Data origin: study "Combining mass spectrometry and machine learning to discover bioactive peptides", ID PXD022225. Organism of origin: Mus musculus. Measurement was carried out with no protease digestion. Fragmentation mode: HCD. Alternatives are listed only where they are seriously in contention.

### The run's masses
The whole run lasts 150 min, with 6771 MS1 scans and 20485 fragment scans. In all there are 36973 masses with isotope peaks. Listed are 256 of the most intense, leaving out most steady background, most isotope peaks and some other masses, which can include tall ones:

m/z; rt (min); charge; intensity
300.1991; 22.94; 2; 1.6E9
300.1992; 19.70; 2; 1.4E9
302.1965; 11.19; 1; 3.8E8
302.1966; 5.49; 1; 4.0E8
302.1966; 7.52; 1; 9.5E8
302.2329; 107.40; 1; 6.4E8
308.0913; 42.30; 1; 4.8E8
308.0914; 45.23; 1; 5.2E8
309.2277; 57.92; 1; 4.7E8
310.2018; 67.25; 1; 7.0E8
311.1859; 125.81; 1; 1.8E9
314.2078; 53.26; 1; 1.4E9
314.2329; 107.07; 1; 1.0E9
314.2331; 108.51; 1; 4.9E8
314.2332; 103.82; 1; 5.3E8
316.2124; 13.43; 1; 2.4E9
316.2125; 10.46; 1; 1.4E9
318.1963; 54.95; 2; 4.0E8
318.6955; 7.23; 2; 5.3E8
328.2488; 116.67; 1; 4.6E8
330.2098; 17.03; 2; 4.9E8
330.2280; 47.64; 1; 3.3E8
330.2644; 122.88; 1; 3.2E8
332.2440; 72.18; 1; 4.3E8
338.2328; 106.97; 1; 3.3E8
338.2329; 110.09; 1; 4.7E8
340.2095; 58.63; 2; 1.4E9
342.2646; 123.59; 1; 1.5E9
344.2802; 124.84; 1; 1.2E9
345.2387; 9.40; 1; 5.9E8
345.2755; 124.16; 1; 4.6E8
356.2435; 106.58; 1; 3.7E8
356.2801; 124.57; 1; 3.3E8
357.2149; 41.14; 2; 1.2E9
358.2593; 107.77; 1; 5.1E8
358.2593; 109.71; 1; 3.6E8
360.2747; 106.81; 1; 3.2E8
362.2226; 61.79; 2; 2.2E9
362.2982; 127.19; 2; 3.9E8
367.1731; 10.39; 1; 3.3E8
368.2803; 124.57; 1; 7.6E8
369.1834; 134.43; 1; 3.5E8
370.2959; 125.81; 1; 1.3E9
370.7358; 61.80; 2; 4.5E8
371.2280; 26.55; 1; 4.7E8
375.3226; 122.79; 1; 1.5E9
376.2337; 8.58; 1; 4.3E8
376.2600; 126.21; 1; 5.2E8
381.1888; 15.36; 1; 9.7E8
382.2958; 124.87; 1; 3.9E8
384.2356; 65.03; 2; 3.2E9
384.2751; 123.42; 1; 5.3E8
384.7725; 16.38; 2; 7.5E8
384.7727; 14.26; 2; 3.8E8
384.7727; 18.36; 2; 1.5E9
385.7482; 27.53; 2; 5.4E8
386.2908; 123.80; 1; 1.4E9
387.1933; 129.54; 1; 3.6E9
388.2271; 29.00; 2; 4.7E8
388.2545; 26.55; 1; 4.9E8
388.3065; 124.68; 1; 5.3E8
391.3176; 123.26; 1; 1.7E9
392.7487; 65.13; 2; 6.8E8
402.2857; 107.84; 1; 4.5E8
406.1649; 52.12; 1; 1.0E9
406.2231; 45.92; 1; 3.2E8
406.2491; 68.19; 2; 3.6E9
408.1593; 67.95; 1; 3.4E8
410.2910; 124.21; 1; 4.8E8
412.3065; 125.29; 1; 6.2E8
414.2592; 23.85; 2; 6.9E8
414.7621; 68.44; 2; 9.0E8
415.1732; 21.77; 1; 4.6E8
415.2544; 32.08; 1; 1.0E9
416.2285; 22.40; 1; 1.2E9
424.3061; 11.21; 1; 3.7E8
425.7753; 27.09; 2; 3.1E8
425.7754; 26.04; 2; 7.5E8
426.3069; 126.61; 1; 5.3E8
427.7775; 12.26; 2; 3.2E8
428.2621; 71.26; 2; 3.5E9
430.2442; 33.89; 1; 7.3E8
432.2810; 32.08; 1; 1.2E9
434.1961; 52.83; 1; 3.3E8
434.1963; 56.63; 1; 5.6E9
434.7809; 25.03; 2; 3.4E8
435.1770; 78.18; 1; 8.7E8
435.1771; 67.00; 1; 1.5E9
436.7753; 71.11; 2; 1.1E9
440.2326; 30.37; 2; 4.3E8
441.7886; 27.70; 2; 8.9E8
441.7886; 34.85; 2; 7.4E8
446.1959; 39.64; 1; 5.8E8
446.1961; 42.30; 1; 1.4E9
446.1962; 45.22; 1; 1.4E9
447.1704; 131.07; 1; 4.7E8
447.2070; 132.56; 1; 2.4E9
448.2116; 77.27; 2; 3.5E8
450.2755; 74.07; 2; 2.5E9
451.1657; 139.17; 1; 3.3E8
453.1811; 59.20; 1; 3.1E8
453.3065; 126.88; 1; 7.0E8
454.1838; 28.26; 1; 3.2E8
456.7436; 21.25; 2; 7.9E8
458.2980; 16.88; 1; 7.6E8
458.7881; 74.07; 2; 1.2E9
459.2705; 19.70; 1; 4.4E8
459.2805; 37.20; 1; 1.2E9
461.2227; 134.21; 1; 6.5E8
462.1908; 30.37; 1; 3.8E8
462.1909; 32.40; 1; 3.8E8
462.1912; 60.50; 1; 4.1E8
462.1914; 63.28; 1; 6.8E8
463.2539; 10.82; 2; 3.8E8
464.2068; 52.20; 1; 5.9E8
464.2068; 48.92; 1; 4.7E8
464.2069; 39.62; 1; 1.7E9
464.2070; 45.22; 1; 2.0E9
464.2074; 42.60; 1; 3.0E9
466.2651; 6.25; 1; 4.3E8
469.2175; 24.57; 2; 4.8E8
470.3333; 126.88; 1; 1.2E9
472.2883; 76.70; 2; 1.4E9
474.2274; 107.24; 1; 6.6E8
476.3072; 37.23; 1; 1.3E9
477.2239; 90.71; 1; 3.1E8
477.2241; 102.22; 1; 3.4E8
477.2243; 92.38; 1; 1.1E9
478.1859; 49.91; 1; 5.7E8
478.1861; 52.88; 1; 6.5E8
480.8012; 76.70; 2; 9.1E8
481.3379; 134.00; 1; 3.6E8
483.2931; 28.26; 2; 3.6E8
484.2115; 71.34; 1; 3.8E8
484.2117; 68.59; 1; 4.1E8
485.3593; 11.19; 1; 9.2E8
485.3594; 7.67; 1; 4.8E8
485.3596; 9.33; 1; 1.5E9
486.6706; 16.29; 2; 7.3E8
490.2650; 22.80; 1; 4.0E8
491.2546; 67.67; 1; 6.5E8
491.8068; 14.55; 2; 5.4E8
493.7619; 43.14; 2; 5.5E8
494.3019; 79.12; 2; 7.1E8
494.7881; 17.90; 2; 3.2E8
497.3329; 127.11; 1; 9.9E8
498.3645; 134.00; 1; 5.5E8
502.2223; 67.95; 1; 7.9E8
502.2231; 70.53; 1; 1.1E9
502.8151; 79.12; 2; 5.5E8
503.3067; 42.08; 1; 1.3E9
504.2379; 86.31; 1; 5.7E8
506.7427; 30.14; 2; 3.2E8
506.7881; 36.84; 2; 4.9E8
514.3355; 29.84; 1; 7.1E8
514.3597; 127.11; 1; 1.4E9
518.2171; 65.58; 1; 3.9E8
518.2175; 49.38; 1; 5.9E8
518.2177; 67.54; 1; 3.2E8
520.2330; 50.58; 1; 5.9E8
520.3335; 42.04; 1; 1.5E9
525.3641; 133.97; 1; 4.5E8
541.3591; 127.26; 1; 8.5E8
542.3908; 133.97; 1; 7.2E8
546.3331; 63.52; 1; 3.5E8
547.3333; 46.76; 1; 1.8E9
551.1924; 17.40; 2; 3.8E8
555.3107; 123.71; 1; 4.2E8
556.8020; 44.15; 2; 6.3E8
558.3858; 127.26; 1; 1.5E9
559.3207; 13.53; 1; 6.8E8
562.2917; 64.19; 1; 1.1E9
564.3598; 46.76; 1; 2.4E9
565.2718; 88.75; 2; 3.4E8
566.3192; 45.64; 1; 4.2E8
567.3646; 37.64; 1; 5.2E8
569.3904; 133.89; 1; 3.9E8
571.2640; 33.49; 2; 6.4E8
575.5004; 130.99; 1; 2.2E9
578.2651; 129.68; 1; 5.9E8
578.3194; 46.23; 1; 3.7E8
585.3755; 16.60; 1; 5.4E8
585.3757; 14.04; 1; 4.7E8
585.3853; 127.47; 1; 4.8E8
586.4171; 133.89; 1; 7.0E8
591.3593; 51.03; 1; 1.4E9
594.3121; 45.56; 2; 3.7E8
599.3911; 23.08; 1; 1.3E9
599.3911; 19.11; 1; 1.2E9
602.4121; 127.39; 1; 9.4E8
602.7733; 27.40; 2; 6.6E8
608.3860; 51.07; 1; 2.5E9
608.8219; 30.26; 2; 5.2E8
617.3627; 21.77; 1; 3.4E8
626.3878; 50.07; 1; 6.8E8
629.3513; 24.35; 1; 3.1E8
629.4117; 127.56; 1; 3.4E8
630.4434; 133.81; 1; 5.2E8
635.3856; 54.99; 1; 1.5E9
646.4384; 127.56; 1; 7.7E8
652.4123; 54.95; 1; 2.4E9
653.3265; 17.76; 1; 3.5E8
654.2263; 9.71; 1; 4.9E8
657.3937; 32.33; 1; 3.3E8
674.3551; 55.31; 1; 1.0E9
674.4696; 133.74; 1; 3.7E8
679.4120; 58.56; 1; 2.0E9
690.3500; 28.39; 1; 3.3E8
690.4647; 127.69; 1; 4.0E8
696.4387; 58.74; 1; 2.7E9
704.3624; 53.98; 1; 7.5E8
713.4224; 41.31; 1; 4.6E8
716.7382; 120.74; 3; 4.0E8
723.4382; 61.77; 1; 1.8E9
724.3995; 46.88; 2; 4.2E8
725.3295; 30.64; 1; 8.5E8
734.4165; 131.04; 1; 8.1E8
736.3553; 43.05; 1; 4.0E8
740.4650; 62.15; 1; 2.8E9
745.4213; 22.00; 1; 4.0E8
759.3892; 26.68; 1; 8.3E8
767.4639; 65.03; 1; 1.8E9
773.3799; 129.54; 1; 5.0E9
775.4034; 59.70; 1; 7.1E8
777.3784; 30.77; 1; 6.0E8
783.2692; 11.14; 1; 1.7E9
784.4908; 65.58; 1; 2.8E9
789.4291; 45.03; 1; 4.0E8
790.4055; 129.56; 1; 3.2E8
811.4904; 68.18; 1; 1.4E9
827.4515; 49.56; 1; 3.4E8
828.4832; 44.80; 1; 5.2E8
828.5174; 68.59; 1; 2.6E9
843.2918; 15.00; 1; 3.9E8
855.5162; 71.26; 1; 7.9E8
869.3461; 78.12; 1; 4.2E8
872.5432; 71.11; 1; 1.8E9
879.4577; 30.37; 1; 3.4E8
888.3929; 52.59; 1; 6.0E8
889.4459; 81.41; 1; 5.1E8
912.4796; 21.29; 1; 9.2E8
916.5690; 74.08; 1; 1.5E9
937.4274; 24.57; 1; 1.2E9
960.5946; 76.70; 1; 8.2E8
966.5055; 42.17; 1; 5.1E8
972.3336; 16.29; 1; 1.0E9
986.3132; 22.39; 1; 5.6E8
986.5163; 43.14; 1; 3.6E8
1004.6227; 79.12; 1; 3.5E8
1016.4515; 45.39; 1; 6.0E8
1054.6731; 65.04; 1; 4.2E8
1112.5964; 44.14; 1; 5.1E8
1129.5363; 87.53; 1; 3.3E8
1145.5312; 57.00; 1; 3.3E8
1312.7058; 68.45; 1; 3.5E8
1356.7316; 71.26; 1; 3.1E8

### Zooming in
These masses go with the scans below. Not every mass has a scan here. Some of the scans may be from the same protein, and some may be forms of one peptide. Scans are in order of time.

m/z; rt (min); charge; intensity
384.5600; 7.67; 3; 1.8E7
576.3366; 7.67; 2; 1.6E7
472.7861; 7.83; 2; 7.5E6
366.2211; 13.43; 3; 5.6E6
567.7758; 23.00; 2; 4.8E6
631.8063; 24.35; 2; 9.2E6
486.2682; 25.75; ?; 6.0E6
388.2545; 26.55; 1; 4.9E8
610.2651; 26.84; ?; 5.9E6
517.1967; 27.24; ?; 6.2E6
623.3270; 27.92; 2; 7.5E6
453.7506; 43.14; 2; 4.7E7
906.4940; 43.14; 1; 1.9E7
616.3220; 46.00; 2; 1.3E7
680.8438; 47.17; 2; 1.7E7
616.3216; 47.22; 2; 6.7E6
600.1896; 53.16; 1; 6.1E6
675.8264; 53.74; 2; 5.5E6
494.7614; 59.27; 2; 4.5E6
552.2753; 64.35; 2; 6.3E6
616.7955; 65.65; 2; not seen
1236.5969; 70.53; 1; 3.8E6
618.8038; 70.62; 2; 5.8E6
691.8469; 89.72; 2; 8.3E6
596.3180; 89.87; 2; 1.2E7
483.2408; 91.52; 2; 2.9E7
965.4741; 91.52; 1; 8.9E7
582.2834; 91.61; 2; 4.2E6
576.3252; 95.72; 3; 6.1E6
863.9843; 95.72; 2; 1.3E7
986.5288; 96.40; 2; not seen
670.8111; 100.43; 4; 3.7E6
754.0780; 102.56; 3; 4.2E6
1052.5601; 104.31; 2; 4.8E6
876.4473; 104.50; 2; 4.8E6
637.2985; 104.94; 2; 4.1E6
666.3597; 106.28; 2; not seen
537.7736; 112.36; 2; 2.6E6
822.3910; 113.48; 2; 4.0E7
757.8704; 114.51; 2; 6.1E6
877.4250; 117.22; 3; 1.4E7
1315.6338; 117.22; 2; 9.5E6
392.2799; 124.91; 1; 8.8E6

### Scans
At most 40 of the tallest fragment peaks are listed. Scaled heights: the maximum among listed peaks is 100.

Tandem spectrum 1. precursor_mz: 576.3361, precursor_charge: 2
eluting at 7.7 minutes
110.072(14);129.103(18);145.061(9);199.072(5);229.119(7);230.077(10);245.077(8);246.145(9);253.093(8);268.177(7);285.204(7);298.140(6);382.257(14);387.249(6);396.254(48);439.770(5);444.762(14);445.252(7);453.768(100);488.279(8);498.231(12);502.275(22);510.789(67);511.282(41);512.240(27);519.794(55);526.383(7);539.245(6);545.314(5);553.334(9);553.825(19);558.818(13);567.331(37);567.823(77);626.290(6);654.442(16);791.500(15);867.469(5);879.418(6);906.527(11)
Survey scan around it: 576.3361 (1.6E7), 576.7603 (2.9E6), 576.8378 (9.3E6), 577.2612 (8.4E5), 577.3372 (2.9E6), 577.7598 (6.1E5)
Peptide matches:
1. KRKLGAHDNL: 99%
Source protein: Fatty acid-binding protein, intestinal (Fabp2, P55050)
Fragment ions:
110.07 → imm(H)
229.12 → y2-NH3
230.08 → int. DN
246.15 → y2
253.09 → int. HD
268.18 → b2-NH3
285.20 → b2
387.25 → b7-H2O++
396.25 → b7++
444.76 → b8-H2O++
445.25 → b8-NH3++
453.77 → b8++
498.23 → y4
502.28 → b9-NH3++
510.79 → b9++
526.38 → b4
567.33 → precursor-H2O++
567.82 → precursor-NH3++
626.29 → y6
654.44 → b6
791.50 → b7
867.47 → y8
906.53 → b8

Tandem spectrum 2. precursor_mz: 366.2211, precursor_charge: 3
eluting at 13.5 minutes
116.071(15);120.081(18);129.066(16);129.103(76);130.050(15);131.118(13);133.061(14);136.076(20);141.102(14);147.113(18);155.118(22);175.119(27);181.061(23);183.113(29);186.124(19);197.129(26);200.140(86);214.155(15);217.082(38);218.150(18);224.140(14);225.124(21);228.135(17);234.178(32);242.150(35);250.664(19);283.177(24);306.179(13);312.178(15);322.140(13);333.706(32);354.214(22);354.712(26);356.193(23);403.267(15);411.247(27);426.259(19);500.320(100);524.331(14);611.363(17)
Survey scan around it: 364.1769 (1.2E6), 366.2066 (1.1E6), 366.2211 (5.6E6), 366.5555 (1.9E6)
Peptide matches: not identified

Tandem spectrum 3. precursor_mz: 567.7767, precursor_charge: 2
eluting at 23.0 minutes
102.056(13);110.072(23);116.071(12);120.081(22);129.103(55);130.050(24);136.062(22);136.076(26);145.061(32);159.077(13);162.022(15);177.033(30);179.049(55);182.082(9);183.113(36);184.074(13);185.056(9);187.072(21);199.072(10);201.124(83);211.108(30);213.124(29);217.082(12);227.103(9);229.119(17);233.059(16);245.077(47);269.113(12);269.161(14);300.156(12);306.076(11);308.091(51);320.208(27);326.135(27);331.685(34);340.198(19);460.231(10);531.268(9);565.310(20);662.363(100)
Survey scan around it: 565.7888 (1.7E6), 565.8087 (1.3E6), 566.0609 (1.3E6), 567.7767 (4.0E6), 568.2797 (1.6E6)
Peptide matches:
1. EVDEPPQHAL: 90%
Source protein: Phosphatidylethanolamine-binding protein 1 (Pebp1, P70296)
Fragment ions:
102.06 → a1
110.07 → imm(H)
201.12 → a2
211.11 → b2-H2O
229.12 → b2
326.14 → b3-H2O
331.69 → y6++
340.20 → y3
460.23 → int. PPQH
531.27 → int. PPQHA
565.31 → y5
662.36 → y6

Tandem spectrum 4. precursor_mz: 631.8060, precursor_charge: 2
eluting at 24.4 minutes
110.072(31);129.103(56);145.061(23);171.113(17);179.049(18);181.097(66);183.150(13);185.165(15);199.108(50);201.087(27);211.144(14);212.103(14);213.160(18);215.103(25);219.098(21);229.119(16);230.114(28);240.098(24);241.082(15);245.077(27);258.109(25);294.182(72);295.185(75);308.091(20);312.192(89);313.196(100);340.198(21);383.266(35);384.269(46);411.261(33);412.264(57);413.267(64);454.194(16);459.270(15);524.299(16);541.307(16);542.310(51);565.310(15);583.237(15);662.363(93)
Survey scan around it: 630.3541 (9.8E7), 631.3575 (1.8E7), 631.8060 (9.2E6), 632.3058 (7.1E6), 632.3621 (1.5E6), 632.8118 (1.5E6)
Relative to scan 3, the neutral mass is about 128.06 Da heavier. Shared peaks include scan 3's y3, y5 and y6.
Peptide matches:
1. QEVDEPPQHAL: 90%
Source protein: Phosphatidylethanolamine-binding protein 1 (Pebp1, P70296)
Fragment ions:
110.07 → imm(H)
230.11 → a2
240.10 → b2-H2O
241.08 → b2-NH3
258.11 → b2
340.20 → y3
454.19 → b4-H2O
565.31 → y5
583.24 → b5-H2O
662.36 → y6

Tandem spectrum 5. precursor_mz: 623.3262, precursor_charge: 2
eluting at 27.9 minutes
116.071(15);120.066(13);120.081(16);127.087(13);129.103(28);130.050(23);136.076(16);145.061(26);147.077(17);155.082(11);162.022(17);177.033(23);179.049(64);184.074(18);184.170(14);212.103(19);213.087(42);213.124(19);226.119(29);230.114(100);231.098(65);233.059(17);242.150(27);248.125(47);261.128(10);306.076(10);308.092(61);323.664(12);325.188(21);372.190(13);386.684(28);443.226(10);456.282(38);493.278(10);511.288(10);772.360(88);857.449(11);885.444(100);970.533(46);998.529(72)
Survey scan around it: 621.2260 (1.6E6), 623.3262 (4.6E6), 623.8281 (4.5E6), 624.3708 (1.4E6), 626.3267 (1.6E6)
Peptide matches:
1. REVSGNELIQT: 90%
Source protein: Fatty acid-binding protein, intestinal (Fabp2, P55050)
Fragment ions:
120.07 → y1
145.06 → int. SG
230.11 → y2-H2O
231.10 → y2-NH3
242.15 → int. IQ
248.13 → y2
386.68 → b7++
443.23 → b8++
456.28 → y4-H2O
772.36 → b7
857.45 → a8
885.44 → b8
970.53 → a9
998.53 → b9

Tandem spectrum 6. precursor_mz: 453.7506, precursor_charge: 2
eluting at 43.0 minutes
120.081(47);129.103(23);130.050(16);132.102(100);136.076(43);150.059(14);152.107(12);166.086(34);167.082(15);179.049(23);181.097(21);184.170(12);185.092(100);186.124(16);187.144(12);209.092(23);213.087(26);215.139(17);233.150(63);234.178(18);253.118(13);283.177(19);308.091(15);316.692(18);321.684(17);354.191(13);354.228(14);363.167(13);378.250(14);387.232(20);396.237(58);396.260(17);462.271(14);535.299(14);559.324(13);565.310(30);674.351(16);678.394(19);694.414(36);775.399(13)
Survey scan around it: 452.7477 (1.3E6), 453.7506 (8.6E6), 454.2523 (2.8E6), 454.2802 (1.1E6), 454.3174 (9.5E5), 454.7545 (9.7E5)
Peptide matches:
1. DPGKLYTL: 98%
Source protein: Phosphatidylethanolamine-binding protein 1 (Pebp1, P70296) (or a close relative)
Fragment ions:
132.10 → y1
136.08 → imm(Y)
185.09 → a2
186.12 → int. GK
213.09 → b2
215.14 → y2-H2O
233.15 → y2
283.18 → int. PGK
387.23 → y7-H2O++
396.24 → y7++
396.26 → int. PGKL
462.27 → int. GKLY
559.32 → int. PGKLY
674.35 → b6
694.41 → y6
775.40 → b7

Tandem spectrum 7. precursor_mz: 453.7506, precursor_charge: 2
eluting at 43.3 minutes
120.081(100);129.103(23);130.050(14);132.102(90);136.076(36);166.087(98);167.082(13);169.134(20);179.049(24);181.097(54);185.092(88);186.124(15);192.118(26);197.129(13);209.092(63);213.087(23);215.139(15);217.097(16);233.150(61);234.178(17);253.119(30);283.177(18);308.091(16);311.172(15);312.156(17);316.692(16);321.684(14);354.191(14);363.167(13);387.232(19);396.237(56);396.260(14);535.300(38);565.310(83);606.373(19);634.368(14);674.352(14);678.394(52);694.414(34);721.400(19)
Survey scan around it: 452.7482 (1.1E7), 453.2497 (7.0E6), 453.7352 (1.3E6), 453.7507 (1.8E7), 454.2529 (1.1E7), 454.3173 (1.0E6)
The same precursor as scan 6 and at about the same time. Shared peaks include that scan's b2, b6, y1, y2, y6 and y7++.
Peptide matches:
1. DPGKLYTL: 99%
Source protein: Phosphatidylethanolamine-binding protein 1 (Pebp1, P70296) (or a close relative)
Fragment ions:
132.10 → y1
136.08 → imm(Y)
185.09 → a2
213.09 → b2
215.14 → y2-H2O
233.15 → y2
283.18 → int. PGK
387.23 → y7-H2O++
396.24 → y7++
396.26 → int. PGKL
674.35 → b6
694.41 → y6

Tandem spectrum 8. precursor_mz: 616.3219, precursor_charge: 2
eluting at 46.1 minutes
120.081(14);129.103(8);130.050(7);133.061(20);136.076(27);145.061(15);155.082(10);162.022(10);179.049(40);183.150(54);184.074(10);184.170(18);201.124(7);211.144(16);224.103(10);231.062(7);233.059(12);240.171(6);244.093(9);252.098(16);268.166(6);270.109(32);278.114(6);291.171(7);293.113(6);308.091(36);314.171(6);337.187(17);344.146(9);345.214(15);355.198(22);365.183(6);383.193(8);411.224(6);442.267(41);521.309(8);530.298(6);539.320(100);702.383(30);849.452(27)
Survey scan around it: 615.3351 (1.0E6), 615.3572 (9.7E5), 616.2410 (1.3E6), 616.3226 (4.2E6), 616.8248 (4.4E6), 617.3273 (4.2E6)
Peptide matches:
1. DGPIFYPPPTK: 99%
Source protein: Ribonuclease T2-B (Rnaset2b, C0HKG6)
Fragment ions:
120.08 → imm(F)
129.10 → y1-H2O
136.08 → imm(Y)
145.06 → a2
155.08 → int. GP
183.15 → int. PI-CO
211.14 → int. PI
252.10 → b3-H2O
268.17 → int. GPI
270.11 → b3
345.21 → y3
355.20 → a4
365.18 → b4-H2O
383.19 → b4
442.27 → y4
521.31 → y5-H2O
530.30 → y9++
539.32 → y5
702.38 → y6
849.45 → y7

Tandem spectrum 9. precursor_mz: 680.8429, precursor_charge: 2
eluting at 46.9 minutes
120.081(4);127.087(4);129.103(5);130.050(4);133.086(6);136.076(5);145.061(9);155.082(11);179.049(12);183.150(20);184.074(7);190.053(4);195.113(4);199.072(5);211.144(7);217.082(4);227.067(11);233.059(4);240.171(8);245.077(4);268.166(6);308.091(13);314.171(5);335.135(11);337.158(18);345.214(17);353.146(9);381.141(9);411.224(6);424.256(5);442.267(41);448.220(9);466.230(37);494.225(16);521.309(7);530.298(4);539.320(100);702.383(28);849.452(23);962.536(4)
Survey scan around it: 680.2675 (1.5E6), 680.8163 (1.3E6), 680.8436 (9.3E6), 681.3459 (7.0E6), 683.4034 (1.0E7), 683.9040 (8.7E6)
Relative to scan 8, the neutral mass is about 129.04 Da heavier. Shared peaks include that scan's y3, y4, y5, y6, y7 and y9++.
Peptide matches:
1. EDGPIFYPPPTK: 99%
Source protein: Ribonuclease T2-B (Rnaset2b, C0HKG6)
Fragment ions:
120.08 → imm(F)
127.09 → int. GP-CO
129.10 → y1-H2O
136.08 → imm(Y)
155.08 → int. GP
183.15 → int. PI-CO
195.11 → int. PP
211.14 → int. PI
217.08 → a2
227.07 → b2-H2O
245.08 → b2
268.17 → int. GPI
345.21 → y3
381.14 → b4-H2O
424.26 → y4-H2O
442.27 → y4
494.23 → b5-H2O
521.31 → y5-H2O
530.30 → y9++
539.32 → y5
702.38 → y6
849.45 → y7
962.54 → y8

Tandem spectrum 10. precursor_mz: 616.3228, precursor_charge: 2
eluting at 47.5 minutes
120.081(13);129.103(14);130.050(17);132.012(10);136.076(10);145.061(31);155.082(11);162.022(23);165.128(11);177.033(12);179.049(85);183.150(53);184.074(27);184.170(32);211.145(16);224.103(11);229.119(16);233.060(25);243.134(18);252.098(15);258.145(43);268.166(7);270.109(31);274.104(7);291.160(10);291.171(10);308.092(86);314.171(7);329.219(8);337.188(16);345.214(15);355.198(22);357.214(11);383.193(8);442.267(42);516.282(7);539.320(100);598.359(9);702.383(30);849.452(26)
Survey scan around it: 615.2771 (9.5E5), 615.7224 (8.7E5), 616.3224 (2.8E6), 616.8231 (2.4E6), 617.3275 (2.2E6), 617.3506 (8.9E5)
Same precursor as scan 8. The peaks in common include that scan's b3, b4, y3, y4, y5, y6 and y7.
Peptide matches:
1. DGPIFYPPPTK: 99%
Source protein: Ribonuclease T2-B (Rnaset2b, C0HKG6)
Fragment ions:
120.08 → imm(F)
129.10 → y1-H2O
136.08 → imm(Y)
145.06 → a2
252.10 → b3-H2O
268.17 → int. GPI
270.11 → b3
345.21 → y3
355.20 → a4
383.19 → b4
442.27 → y4
539.32 → y5
702.38 → y6
849.45 → y7

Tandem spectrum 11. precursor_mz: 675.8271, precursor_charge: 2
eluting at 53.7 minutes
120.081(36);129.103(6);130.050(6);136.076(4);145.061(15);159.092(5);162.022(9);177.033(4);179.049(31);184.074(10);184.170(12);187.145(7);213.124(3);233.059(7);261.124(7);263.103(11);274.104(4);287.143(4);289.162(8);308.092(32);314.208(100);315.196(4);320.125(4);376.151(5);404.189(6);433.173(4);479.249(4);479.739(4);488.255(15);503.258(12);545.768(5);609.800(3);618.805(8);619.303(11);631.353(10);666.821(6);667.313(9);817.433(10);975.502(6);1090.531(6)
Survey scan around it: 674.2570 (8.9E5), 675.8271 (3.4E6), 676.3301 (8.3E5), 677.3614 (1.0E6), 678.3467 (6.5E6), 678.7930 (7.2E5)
Peptide matches:
1. [Acetyl]-AFDGTWKVDRN: 99%
Source protein: Fatty acid-binding protein, intestinal (Fabp2, P55050)
Fragment ions:
120.08 → imm(F)
159.09 → imm(W)
261.12 → b2
274.10 → int. DGT
289.16 → y2
320.13 → int. FDG
376.15 → b3
404.19 → y3
433.17 → b4
479.25 → y8-H2O++
479.74 → y8-NH3++
488.26 → y8++
503.26 → y4
545.77 → y9++
609.80 → b10++
619.30 → y10++
631.35 → y5
666.82 → precursor-H2O++
667.31 → precursor-NH3++
817.43 → y6
975.50 → y8
1090.53 → y9

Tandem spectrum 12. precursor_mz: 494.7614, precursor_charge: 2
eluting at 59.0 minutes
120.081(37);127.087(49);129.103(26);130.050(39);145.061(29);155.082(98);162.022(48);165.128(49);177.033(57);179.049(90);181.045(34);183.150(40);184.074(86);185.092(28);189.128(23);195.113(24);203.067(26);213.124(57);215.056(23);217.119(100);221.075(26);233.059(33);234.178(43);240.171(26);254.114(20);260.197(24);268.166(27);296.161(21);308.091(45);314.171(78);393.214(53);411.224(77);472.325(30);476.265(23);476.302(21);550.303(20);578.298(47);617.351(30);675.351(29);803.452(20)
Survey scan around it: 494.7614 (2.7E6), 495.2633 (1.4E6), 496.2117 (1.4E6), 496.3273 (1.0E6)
Peptide matches:
1. GPIFYPPPT: 99%
Source protein: Ribonuclease T2-B (Rnaset2b, C0HKG6)
Fragment ions:
120.08 → imm(F)
127.09 → a2
155.08 → b2
217.12 → y2
240.17 → a3
268.17 → b3
296.16 → y3-H2O
314.17 → y3
393.21 → y4-H2O
411.22 → y4
550.30 → a5
578.30 → b5
675.35 → b6

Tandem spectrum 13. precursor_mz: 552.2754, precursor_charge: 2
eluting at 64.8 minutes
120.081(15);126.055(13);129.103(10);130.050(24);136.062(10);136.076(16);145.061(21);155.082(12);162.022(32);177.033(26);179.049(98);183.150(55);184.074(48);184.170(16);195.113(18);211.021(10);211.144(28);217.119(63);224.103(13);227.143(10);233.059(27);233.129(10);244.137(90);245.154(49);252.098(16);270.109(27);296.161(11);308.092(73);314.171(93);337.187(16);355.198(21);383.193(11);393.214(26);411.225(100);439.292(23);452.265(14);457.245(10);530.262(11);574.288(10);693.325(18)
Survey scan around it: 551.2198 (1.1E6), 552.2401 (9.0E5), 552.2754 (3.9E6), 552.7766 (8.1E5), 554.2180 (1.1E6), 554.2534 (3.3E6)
Compared with scan 12, the neutral mass is about 115.03 Da heavier. The peaks in common include scan 12's y2, y3 and y4. Shifted by that mass: that scan's b2 to 270.11 (b3 here), b3 to 383.19 (b4 here), b5 to 693.33 (b6 here).
Peptide matches:
1. DGPIFYPPPT: 99%
Source protein: Ribonuclease T2-B (Rnaset2b, C0HKG6)
Fragment ions:
120.08 → imm(F)
136.08 → imm(Y)
145.06 → a2
217.12 → y2
252.10 → b3-H2O
270.11 → b3
296.16 → y3-H2O
314.17 → y3
355.20 → a4
383.19 → b4
393.21 → y4-H2O
411.23 → y4
530.26 → b5
574.29 → y5
693.33 → b6

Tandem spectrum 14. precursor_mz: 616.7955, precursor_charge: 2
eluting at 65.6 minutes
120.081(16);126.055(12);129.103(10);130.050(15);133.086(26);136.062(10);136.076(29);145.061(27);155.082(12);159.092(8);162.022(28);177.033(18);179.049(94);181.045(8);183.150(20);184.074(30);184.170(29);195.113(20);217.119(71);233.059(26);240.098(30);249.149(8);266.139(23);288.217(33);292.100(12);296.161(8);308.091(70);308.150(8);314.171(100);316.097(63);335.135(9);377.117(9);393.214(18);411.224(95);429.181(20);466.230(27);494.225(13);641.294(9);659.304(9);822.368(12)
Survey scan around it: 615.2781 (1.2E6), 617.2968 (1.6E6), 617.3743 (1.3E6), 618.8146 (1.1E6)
Against scan 9, this peptide measures about 128.09 Da lighter. Shifted by that mass: that scan's y3 to 217.12 (y2 here), y4 to 314.17 (y3 here), y5 to 411.22 (y4 here).
Peptide matches:
1. EDGPIFYPPPT: 90%
Source protein: Ribonuclease T2-B (Rnaset2b, C0HKG6)
Fragment ions:
120.08 → imm(F)
136.08 → imm(Y)
217.12 → y2
296.16 → y3-H2O
314.17 → y3
393.21 → y4-H2O
411.22 → y4
494.23 → b5-H2O
641.29 → b6-H2O
659.30 → b6
822.37 → b7

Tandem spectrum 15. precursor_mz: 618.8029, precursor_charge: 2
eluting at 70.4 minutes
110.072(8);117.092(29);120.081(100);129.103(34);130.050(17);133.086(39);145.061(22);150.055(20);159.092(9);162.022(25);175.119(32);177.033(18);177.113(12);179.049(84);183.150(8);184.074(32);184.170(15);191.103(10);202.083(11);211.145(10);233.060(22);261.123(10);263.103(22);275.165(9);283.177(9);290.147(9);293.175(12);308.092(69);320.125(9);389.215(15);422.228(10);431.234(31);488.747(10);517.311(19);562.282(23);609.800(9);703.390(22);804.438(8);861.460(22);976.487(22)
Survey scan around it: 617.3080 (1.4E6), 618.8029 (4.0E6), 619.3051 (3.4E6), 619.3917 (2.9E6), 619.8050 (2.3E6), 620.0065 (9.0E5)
Relative to scan 11, the neutral mass is about 114.05 Da lighter. The peaks in common include scan 11's b2. Shifted by that mass: scan 11's y2 to 175.12 (y1 here), y3 to 290.15 (y2 here), y4 to 389.22 (y3 here), y5 to 517.31 (y4 here), y6 to 703.39 (y5 here).
Peptide matches:
1. [Acetyl]-AFDGTWKVDR: 99%
Source protein: Fatty acid-binding protein, intestinal (Fabp2, P55050)
Fragment ions:
120.08 → imm(F)
159.09 → imm(W)
175.12 → y1
261.12 → b2
290.15 → y2
320.13 → int. FDG
389.22 → y3
422.23 → y7-H2O++
431.23 → y7++
488.75 → y8++
517.31 → y4
562.28 → y9++
609.80 → precursor-H2O++
703.39 → y5
804.44 → y6
861.46 → y7
976.49 → y8

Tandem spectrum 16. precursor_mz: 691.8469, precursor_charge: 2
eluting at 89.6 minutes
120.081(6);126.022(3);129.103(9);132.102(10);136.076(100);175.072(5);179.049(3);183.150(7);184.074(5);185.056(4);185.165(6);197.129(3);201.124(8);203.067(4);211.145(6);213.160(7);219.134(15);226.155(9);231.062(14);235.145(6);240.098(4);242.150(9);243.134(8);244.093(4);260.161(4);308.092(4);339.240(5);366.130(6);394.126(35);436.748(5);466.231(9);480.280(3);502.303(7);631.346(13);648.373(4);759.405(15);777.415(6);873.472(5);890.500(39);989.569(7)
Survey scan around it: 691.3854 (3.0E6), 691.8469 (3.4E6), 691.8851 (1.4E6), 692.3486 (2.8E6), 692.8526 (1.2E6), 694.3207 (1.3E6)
Peptide matches:
1. DDYVPKLYEQL: 99%
Source protein: Phosphatidylethanolamine-binding protein 1 (Pebp1, P70296)
Fragment ions:
132.10 → y1
136.08 → imm(Y)
197.13 → int. VP
203.07 → a2
226.16 → int. PK
231.06 → b2
242.15 → y2-H2O
243.13 → y2-NH3
260.16 → y2
339.24 → int. PKL
366.13 → a3
394.13 → b3
436.75 → y7-H2O++
502.30 → int. PKLY
631.35 → int. PKLYE
759.41 → int. PKLYEQ
873.47 → y7-NH3
890.50 → y7
989.57 → y8

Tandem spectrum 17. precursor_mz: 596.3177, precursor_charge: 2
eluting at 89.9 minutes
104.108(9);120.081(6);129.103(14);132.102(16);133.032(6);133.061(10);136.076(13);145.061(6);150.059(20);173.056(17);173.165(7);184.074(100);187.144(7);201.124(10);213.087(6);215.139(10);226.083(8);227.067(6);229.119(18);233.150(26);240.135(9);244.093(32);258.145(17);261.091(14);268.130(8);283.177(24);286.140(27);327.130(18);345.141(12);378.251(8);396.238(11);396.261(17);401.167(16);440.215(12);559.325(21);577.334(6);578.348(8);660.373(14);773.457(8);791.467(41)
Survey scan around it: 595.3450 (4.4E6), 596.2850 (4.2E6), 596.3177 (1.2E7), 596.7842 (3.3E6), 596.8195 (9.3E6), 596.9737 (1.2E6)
Compared with scan 6, this peptide measures about 285.13 Da heavier. Shared peaks include that scan's y1, y2 and y7++.
Peptide matches:
1. DGLDPGKLYTL: 99%
Source protein: Phosphatidylethanolamine-binding protein 1 (Pebp1, P70296) (or a close relative)
Fragment ions:
132.10 → y1
136.08 → imm(Y)
145.06 → a2
173.06 → b2
215.14 → y2-H2O
233.15 → y2
258.15 → a3
268.13 → b3-H2O
283.18 → int. PGK
286.14 → b3
396.24 → y7++
396.26 → int. PGKL
401.17 → b4
559.33 → int. PGKLY
660.37 → int. PGKLYT
773.46 → y7-H2O
791.47 → y7

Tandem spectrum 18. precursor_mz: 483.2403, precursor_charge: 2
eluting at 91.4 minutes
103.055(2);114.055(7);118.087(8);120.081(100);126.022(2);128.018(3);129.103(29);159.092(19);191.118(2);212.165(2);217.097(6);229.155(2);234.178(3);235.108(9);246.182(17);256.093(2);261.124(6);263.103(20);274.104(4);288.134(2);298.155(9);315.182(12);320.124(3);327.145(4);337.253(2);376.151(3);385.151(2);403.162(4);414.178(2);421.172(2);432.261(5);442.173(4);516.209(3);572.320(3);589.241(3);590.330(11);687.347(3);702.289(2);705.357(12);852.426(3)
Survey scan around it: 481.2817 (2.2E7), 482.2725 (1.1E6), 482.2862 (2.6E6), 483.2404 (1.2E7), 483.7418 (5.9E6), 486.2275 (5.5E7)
Compared with scan 15, this peptide measures about 271.13 Da lighter. The peaks in common include that scan's b2. Shifted by that mass: that scan's y3 to 118.09 (y1 here), y4 to 246.18 (y2 here), y5 to 432.26 (y3 here), y7 to 590.33 (y5 here), y8 to 705.36 (y6 here).
Peptide matches:
1. [Acetyl]-AFDGTWKV: 99%
Source protein: Fatty acid-binding protein, intestinal (Fabp2, P55050)
Fragment ions:
114.06 → b1
118.09 → y1
120.08 → imm(F)
159.09 → imm(W)
229.16 → y2-NH3
235.11 → int. FD-CO
246.18 → y2
256.09 → int. DGT-H2O
261.12 → b2
263.10 → int. FD
274.10 → int. DGT
288.13 → int. TW
315.18 → int. WK
320.12 → int. FDG
376.15 → b3
421.17 → int. FDGT
432.26 → y3
516.21 → b5-H2O
572.32 → y5-H2O
590.33 → y5
687.35 → y6-H2O
702.29 → b6-H2O
705.36 → y6
852.43 → y7

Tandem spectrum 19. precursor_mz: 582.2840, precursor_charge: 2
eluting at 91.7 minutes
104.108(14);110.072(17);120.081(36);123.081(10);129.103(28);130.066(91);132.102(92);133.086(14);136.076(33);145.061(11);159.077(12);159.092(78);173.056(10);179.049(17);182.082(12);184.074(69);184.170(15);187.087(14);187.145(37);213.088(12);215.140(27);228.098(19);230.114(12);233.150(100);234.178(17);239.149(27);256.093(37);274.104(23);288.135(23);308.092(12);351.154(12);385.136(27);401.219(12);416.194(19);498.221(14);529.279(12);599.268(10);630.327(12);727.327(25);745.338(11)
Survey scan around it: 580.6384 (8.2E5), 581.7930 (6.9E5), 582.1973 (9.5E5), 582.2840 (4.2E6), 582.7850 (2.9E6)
Peptide matches:
1. DGTELTGAWTI: 99%
Source protein: Fatty acid-binding protein, intestinal (Fabp2, P55050)
Fragment ions:
132.10 → y1
145.06 → a2
159.08 → int. GT
159.09 → imm(W)
173.06 → b2
215.14 → y2-H2O
230.11 → int. TGA
233.15 → y2
256.09 → b3-H2O
274.10 → b3
288.14 → int. WT
385.14 → b4-H2O
401.22 → y3-H2O
416.19 → int. TGAW
498.22 → b5-H2O
529.28 → y5-H2O
599.27 → b6-H2O
630.33 → y6-H2O
727.33 → b8-H2O
745.34 → b8

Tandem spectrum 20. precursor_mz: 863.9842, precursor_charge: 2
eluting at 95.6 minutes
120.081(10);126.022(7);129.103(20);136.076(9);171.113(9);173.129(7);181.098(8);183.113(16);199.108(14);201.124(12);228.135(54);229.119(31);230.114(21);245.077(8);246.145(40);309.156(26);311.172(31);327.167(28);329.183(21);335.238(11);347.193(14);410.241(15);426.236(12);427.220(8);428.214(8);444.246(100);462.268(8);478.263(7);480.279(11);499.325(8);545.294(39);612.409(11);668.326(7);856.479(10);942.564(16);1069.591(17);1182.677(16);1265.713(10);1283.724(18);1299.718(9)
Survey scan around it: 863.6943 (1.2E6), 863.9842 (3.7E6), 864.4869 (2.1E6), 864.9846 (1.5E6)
Peptide matches:
1. AGVTVDELGKVLTPTQV: 99%
Source protein: Phosphatidylethanolamine-binding protein 1 (Pebp1, P70296)
Fragment ions:
171.11 → int. LG
173.13 → int. VT-CO
181.10 → int. TP-H2O
183.11 → int. VT-H2O
199.11 → int. TP
201.12 → int. VT
228.14 → b3
229.12 → y2-NH3
230.11 → int. TQ
245.08 → int. DE
246.15 → y2
309.16 → int. PTQ-H2O
311.17 → b4-H2O
327.17 → int. PTQ
329.18 → b4
347.19 → y3
410.24 → b5-H2O
426.24 → y4-H2O
427.22 → y4-NH3
428.21 → int. TPTQ
444.25 → y4
545.29 → y5
942.56 → y9
1069.59 → b11
1182.68 → b12
1265.71 → b13-H2O
1283.72 → b13
1299.72 → y12

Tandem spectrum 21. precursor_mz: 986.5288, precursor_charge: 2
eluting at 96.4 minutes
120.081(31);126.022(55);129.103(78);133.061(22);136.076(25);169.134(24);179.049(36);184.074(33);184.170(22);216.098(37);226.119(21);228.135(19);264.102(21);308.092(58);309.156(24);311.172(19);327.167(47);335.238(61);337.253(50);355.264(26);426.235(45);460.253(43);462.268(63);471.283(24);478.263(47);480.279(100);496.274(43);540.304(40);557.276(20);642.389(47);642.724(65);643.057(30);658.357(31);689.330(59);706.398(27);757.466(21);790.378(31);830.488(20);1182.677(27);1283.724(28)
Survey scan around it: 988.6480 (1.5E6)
Compared with scan 20, this peptide measures about 245.09 Da heavier. Recurring here: that scan's b3, b12 and b13. Shifted by that mass: that scan's y4 to 689.33 (y6 here), y5 to 790.38 (y7 here).
Peptide matches:
1. AGVTVDELGKVLTPTQVMN: 90%
Source protein: Phosphatidylethanolamine-binding protein 1 (Pebp1, P70296)
Fragment ions:
133.06 → y1
228.14 → b3
264.10 → y2
311.17 → b4-H2O
689.33 → y6
790.38 → y7
1182.68 → b12
1283.72 → b13

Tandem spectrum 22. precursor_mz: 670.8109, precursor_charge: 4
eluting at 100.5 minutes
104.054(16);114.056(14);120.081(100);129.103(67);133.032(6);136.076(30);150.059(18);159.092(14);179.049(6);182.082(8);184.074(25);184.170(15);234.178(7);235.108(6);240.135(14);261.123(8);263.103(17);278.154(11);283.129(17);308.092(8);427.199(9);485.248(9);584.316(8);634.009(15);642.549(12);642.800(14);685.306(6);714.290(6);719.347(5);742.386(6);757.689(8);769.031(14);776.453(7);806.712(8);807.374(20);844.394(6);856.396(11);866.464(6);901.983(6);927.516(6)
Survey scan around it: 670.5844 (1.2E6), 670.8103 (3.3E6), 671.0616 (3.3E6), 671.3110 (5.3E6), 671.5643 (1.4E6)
Peptide matches:
1. [Acetyl]-AFDGTWKVDRNENYEKFMEKM: 90%
Source protein: Fatty acid-binding protein, intestinal (Fabp2, P55050)
Fragment ions:
104.05 → imm(M)
114.06 → b1
120.08 → imm(F)
136.08 → imm(Y)
150.06 → y1
159.09 → imm(W)
235.11 → int. FD-CO
261.12 → b2
263.10 → int. FD
278.15 → y2
485.25 → int. VDRN
642.55 → y20++++
642.80 → y20++++ M+1
685.31 → y5
769.03 → y18+++
807.37 → y19+++
844.39 → b20+++
856.40 → y20+++

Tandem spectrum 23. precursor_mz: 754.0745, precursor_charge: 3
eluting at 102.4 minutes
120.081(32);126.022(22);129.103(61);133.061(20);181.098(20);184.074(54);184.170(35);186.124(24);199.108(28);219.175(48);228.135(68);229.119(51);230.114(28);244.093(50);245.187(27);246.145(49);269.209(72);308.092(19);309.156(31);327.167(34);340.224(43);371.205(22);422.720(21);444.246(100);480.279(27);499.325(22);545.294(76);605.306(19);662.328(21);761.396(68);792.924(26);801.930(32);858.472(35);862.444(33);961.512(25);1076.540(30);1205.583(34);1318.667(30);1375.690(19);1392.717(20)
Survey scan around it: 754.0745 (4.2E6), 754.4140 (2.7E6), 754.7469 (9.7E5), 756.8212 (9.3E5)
Against scan 20, this peptide measures about 533.25 Da heavier. Shared peaks include scan 20's y2, y4 and y5. Shifted by that mass: scan 20's b3 to 761.40 (b7 here), b4 to 862.44 (b8 here).
Peptide matches:
1. RVDYAGVTVDELGKVLTPTQV: 90%
Source protein: Phosphatidylethanolamine-binding protein 1 (Pebp1, P70296)
Fragment ions:
181.10 → int. TP-H2O
186.12 → int. GK
199.11 → int. TP
228.14 → y2-H2O
229.12 → y2-NH3
230.11 → int. TQ
246.15 → y2
309.16 → int. PTQ-H2O
327.17 → int. PTQ
371.21 → b3
422.72 → b8-H2O++
444.25 → y4
545.29 → y5
605.31 → b5
662.33 → b6
761.40 → b7
792.92 → b15-H2O++
801.93 → b15++
858.47 → b16++
862.44 → b8
961.51 → b9
1076.54 → b10
1205.58 → b11
1318.67 → b12
1375.69 → b13

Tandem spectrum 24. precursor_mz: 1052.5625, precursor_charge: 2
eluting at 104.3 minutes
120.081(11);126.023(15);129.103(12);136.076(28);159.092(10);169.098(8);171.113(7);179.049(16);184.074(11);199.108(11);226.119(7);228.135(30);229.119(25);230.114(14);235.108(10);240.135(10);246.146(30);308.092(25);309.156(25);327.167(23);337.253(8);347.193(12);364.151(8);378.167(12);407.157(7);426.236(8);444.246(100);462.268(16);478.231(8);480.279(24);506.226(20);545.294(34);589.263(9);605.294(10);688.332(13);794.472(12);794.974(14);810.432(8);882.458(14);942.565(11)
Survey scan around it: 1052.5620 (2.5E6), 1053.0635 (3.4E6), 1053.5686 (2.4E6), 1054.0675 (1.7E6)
Relative to scan 23, the neutral mass is about 156.09 Da lighter. The peaks in common include scan 23's y2, y4 and y5. Shifted by that mass: that scan's b6 to 506.23 (b5 here), b7 to 605.29 (b6 here).
Peptide matches:
1. VDYAGVTVDELGKVLTPTQV: 90%
Source protein: Phosphatidylethanolamine-binding protein 1 (Pebp1, P70296)
Fragment ions:
136.08 → imm(Y)
171.11 → int. LG
199.11 → int. TP
228.14 → y2-H2O
229.12 → y2-NH3
230.11 → int. TQ
235.11 → int. YA
246.15 → y2
309.16 → int. PTQ-H2O
327.17 → int. PTQ
347.19 → y3
378.17 → b3
407.16 → int. DYAG
426.24 → y4-H2O
444.25 → y4
478.23 → a5
506.23 → b5
545.29 → y5
605.29 → b6
688.33 → b7-H2O
942.57 → y9

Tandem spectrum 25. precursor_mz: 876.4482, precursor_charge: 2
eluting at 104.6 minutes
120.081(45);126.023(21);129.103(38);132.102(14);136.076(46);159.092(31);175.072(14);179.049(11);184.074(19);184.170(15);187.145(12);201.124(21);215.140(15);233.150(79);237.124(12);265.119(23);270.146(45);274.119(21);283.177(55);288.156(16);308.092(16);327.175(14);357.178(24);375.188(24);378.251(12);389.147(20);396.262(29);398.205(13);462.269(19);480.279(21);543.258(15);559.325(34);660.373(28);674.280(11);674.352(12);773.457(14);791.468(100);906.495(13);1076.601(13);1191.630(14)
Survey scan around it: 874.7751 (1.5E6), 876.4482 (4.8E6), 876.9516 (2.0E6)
Against scan 17, the neutral mass is about 560.26 Da heavier. The peaks in common include that scan's y1, y2 and y7.
Peptide matches:
1. SSISWDGLDPGKLYTL: 99%
Source protein: Phosphatidylethanolamine-binding protein 1 (Pebp1, P70296)
Fragment ions:
132.10 → y1
136.08 → imm(Y)
159.09 → imm(W)
175.07 → b2
201.12 → int. SI
215.14 → y2-H2O
233.15 → y2
237.12 → int. YT-CO
265.12 → int. YT
270.15 → b3-H2O
274.12 → int. SW
283.18 → int. PGK
288.16 → b3
357.18 → b4-H2O
375.19 → b4
389.15 → int. SWD
396.26 → int. PGKL
398.21 → int. DPGK
462.27 → int. GKLY
543.26 → b5-H2O
559.33 → int. PGKLY
660.37 → int. PGKLYT
773.46 → y7-H2O
791.47 → y7
906.50 → y8
1076.60 → y10
1191.63 → y11

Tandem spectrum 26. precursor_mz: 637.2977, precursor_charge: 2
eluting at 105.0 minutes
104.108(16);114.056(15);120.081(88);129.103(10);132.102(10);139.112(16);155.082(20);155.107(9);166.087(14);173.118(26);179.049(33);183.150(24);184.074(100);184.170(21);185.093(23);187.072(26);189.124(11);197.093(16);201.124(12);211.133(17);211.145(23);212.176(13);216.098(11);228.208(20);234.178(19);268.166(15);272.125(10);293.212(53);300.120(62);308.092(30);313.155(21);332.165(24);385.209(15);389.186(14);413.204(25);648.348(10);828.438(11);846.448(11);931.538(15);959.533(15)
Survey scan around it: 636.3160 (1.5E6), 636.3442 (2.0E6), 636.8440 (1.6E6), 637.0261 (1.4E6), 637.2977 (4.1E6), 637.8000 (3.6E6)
Peptide matches:
1. [Acetyl]-AADISQWAGPLC: 99%
Source protein: Phosphatidylethanolamine-binding protein 1 (Pebp1, P70296)
Fragment ions:
114.06 → b1
185.09 → b2
272.13 → a3
300.12 → b3
332.17 → y3
385.21 → a4
389.19 → y4
413.20 → b4

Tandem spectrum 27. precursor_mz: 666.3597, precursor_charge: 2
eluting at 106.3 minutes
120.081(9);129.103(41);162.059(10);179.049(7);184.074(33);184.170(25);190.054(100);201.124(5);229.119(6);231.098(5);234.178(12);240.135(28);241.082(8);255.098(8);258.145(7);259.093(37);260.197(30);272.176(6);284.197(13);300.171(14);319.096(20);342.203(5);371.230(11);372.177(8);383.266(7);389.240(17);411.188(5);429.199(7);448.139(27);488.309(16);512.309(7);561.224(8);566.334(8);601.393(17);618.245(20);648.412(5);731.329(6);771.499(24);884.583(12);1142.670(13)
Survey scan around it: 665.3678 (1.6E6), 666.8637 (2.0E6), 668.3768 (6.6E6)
Peptide matches:
1. [Acetyl]-M[Oxidation]EEIGILVEKI: 99%
Source protein: 26S proteasome regulatory subunit 6B (Psmc4, P54775)
Fragment ions:
162.06 → a1
190.05 → b1
201.12 → int. VE-CO
229.12 → int. VE
231.10 → int. EE-CO
240.14 → int. EK-H2O
241.08 → int. EE-H2O
255.10 → b2-CH4SO
258.15 → int. EK
259.09 → int. EE
260.20 → y2
284.20 → int. IGI
319.10 → b2
342.20 → int. LVE
371.23 → y3-H2O
372.18 → int. EEI
383.27 → int. GILV
389.24 → y3
429.20 → int. EEIG
448.14 → b3
488.31 → y4
561.22 → b4
601.39 → y5
618.25 → b5
731.33 → b6
771.50 → y7
884.58 → y8
1142.67 → y10

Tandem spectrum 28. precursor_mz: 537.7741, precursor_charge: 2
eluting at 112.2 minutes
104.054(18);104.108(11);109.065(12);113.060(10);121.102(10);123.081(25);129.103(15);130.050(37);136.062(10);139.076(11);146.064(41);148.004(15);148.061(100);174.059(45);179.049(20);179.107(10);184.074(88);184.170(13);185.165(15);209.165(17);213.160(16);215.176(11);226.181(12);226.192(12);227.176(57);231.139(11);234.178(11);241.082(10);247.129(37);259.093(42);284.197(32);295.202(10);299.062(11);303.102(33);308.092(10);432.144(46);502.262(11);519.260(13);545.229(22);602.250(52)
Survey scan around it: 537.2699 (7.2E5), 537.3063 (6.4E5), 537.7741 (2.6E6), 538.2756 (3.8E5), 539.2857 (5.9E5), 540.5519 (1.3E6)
Peptide matches:
1. [Acetyl]-MEEIGILVE: 99%
Source protein: 26S proteasome regulatory subunit 6B (Psmc4, P54775)
Fragment ions:
104.05 → imm(M)
130.05 → y1-H2O
146.06 → a1
148.06 → y1
174.06 → b1
185.17 → int. LV-CO
213.16 → int. LV
227.18 → int. IL
241.08 → int. EE-H2O
247.13 → y2
259.09 → int. EE
284.20 → int. IGI
303.10 → b2
432.14 → b3
545.23 → b4
602.25 → b5

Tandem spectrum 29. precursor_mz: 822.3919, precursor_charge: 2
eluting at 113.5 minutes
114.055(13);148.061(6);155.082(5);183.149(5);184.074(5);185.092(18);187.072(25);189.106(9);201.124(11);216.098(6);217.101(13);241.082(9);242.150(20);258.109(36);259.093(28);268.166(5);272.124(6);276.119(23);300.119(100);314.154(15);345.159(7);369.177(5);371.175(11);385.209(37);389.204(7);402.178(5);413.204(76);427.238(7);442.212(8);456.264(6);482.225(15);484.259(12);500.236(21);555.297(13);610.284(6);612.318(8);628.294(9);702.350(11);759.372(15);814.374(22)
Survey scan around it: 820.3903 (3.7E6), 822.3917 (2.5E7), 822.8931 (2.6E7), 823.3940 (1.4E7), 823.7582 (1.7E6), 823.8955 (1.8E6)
Compared with scan 26, the neutral mass is about 370.19 Da heavier. Recurring here: that scan's b1, b2, b3 and b4. Moved by the same mass: that scan's y3 to 702.35 (y6 here), y4 to 759.37 (y7 here).
Peptide matches:
1. [Acetyl]-AADISQWAGPLCLQE: 99%
Source protein: Phosphatidylethanolamine-binding protein 1 (Pebp1, P70296)
Fragment ions:
114.06 → b1
148.06 → y1
155.08 → int. GP
185.09 → b2
187.07 → int. AD
189.11 → int. LC-CO
201.12 → int. IS
216.10 → int. SQ
217.10 → int. LC
242.15 → int. LQ
258.11 → y2-H2O
259.09 → y2-NH3
268.17 → int. GPL
272.12 → a3
276.12 → y2
300.12 → b3
314.15 → int. PLC
345.16 → int. CLQ
371.18 → int. GPLC
385.21 → a4
389.20 → y3
402.18 → int. SQW
413.20 → b4
427.24 → int. PLCL
482.23 → b5-H2O
500.24 → b5
555.30 → int. PLCLQ
610.28 → b6-H2O
628.29 → b6
702.35 → y6
759.37 → y7
814.37 → b7

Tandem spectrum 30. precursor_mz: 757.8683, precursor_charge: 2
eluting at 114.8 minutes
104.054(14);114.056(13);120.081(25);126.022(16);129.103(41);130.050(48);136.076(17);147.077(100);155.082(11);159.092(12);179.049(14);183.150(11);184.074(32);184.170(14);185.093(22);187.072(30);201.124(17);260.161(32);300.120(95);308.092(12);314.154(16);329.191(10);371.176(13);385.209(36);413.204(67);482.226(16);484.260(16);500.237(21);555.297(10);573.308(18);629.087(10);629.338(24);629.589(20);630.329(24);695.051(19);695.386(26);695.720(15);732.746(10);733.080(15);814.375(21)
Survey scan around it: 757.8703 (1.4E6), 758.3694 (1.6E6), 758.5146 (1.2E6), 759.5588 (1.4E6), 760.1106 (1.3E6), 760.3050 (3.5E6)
Against scan 29, the neutral mass is about 129.05 Da lighter. The peaks in common include that scan's b1, b2, b3, b4, b5 and b7. Moved by the same mass: that scan's y2 to 147.08 (y1 here), y3 to 260.16 (y2 here), y6 to 573.31 (y5 here), y7 to 630.33 (y6 here).
Peptide matches:
1. [Acetyl]-AADISQWAGPLCLQ: 99%
Source protein: Phosphatidylethanolamine-binding protein 1 (Pebp1, P70296)
Fragment ions:
114.06 → b1
130.05 → y1-NH3
147.08 → y1
155.08 → int. GP
159.09 → imm(W)
185.09 → b2
187.07 → int. AD
201.12 → int. IS
260.16 → y2
300.12 → b3
314.15 → int. PLC
371.18 → int. GPLC
385.21 → a4
413.20 → b4
482.23 → b5-H2O
500.24 → b5
573.31 → y5
630.33 → y6
814.38 → b7

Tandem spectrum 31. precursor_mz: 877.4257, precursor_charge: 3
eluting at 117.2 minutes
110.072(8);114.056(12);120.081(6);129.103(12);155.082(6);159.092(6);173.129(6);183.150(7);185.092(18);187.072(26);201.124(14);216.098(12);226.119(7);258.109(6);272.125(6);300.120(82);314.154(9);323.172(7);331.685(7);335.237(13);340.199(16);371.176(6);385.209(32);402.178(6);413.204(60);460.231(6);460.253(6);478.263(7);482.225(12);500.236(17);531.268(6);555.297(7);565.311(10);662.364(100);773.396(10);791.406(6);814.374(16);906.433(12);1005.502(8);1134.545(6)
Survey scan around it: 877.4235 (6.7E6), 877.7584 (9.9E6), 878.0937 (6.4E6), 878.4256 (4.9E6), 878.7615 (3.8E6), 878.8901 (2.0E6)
Relative to scan 29, the neutral mass is about 986.49 Da heavier. Shared peaks include that scan's b1, b2, b3, b4, b5 and b7. Moved by the same mass: that scan's y1 to 1134.55 (y10 here).
Peptide matches:
1. [Acetyl]-AADISQWAGPLCLQEVDEPPQHAL: 99%
Source protein: Phosphatidylethanolamine-binding protein 1 (Pebp1, P70296)
Fragment ions:
110.07 → imm(H)
114.06 → b1
155.08 → int. GP
159.09 → imm(W)
173.13 → int. IS-CO
185.09 → b2
187.07 → int. AD
201.12 → int. IS
216.10 → int. SQ
226.12 → y4-NH3++
258.11 → int. QE
272.13 → a3
300.12 → b3
314.15 → int. PLC
323.17 → y6-NH3++
331.69 → y6++
340.20 → y3
371.18 → int. GPLC
385.21 → a4
402.18 → int. SQW
413.20 → b4
460.23 → int. PPQH
482.23 → b5-H2O
500.24 → b5
531.27 → int. PPQHA
555.30 → int. PLCLQ
565.31 → y5
662.36 → y6
773.40 → y7-H2O
791.41 → y7
814.37 → b7
906.43 → y8
1005.50 → y9
1134.55 → y10

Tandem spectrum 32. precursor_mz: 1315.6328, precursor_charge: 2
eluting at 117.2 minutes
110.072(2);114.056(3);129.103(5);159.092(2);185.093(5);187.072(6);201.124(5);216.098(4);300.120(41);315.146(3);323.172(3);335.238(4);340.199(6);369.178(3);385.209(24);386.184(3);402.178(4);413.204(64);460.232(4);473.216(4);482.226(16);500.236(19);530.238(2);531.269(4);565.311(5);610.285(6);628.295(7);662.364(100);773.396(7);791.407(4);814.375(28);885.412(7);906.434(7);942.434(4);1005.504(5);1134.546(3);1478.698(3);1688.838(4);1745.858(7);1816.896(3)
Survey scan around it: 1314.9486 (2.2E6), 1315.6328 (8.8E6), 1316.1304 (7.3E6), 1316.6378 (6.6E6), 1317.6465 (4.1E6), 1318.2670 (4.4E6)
The same neutral mass as scan 31, in a different charge state and at about the same time. Recurring here: that scan's b7, y3, y5, y6, y7, y8, y9 and y10.
Peptide matches:
1. [Acetyl]-AADISQWAGPLCLQEVDEPPQHAL: 99%
Source protein: Phosphatidylethanolamine-binding protein 1 (Pebp1, P70296)
Fragment ions:
110.07 → imm(H)
114.06 → b1
159.09 → imm(W)
185.09 → b2
187.07 → int. AD
201.12 → int. IS
216.10 → int. SQ
300.12 → b3
315.15 → int. QW
323.17 → int. PPQ
340.20 → y3
385.21 → a4
386.18 → int. QWA
402.18 → int. SQW
413.20 → b4
460.23 → int. PPQH
473.22 → int. SQWA
482.23 → b5-H2O
500.24 → b5
531.27 → int. PPQHA
565.31 → y5
610.29 → b6-H2O
628.30 → b6
662.36 → y6
773.40 → y7-H2O
791.41 → y7
814.38 → b7
885.41 → b8
906.43 → y8
942.43 → b9
1005.50 → y9
1134.55 → y10
1478.70 → y13
1688.84 → y15
1745.86 → y16
1816.90 → y17

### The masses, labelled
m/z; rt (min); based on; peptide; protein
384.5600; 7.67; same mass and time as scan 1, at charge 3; KRKLGAHDNL; Fabp2
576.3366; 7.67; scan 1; KRKLGAHDNL; Fabp2
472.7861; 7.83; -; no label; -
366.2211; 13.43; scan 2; no label; -
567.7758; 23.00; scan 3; EVDEPPQHAL; Pebp1
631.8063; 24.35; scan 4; QEVDEPPQHAL; Pebp1
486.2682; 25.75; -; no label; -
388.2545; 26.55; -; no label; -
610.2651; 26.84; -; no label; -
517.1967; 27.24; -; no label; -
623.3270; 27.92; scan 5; REVSGNELIQT; Fabp2
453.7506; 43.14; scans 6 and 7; DPGKLYTL; Pebp1 (or a close relative)
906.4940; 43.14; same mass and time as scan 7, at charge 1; DPGKLYTL; Pebp1 (or a close relative)
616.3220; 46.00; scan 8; DGPIFYPPPTK; Rnaset2b
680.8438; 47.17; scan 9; EDGPIFYPPPTK; Rnaset2b
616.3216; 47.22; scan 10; DGPIFYPPPTK; Rnaset2b
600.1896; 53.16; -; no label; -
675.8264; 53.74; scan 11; [Acetyl]-AFDGTWKVDRN; Fabp2
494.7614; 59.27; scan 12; GPIFYPPPT; Rnaset2b
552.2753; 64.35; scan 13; DGPIFYPPPT; Rnaset2b
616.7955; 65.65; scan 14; EDGPIFYPPPT; Rnaset2b
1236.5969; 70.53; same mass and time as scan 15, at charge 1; [Acetyl]-AFDGTWKVDR; Fabp2
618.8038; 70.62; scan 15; [Acetyl]-AFDGTWKVDR; Fabp2
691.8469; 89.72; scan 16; DDYVPKLYEQL; Pebp1
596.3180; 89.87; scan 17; DGLDPGKLYTL; Pebp1 (or a close relative)
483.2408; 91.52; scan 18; [Acetyl]-AFDGTWKV; Fabp2
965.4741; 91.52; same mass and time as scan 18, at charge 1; [Acetyl]-AFDGTWKV; Fabp2
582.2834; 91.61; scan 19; DGTELTGAWTI; Fabp2
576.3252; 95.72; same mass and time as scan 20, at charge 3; AGVTVDELGKVLTPTQV; Pebp1
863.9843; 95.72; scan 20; AGVTVDELGKVLTPTQV; Pebp1
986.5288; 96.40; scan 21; AGVTVDELGKVLTPTQVMN; Pebp1
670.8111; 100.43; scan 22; [Acetyl]-AFDGTWKVDRNENYEKFMEKM; Fabp2
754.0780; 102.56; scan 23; RVDYAGVTVDELGKVLTPTQV; Pebp1
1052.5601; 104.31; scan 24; VDYAGVTVDELGKVLTPTQV; Pebp1
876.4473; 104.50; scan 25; SSISWDGLDPGKLYTL; Pebp1
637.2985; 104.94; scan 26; [Acetyl]-AADISQWAGPLC; Pebp1
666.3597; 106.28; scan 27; [Acetyl]-M[Oxidation]EEIGILVEKI; Psmc4
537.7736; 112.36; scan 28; [Acetyl]-MEEIGILVE; Psmc4
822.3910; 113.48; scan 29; [Acetyl]-AADISQWAGPLCLQE; Pebp1
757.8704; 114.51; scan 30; [Acetyl]-AADISQWAGPLCLQ; Pebp1
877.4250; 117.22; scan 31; [Acetyl]-AADISQWAGPLCLQEVDEPPQHAL; Pebp1
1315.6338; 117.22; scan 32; [Acetyl]-AADISQWAGPLCLQEVDEPPQHAL; Pebp1
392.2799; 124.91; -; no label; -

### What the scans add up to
- Scans 1, 5, 11, 15, 18, 19 and 22: 7 peptides of Fatty acid-binding protein, intestinal (Fabp2, P55050). These scans cover residues 2-22, 28-37, 75-85 and 107-117 of its 132 residues.
- Scans 3, 4, 6, 7, 16, 17, 20, 21, 23, 24, 25, 26, 29, 30, 31 and 32: 14 peptides of Phosphatidylethanolamine-binding protein 1 (Pebp1, P70296). These scans cover residues 2-48, 51-66 and 174-184 of its 187 residues. 2 of the peptides could also come from a close relative.
- Scans 8, 9, 10, 12, 13 and 14: 5 peptides of Ribonuclease T2-B (Rnaset2b, C0HKG6). These scans cover residues 245-256 of its 259 residues.
- Scans 27 and 28: 2 peptides of 26S proteasome regulatory subunit 6B (Psmc4, P54775). These scans cover residues 1-11 of its 418 residues.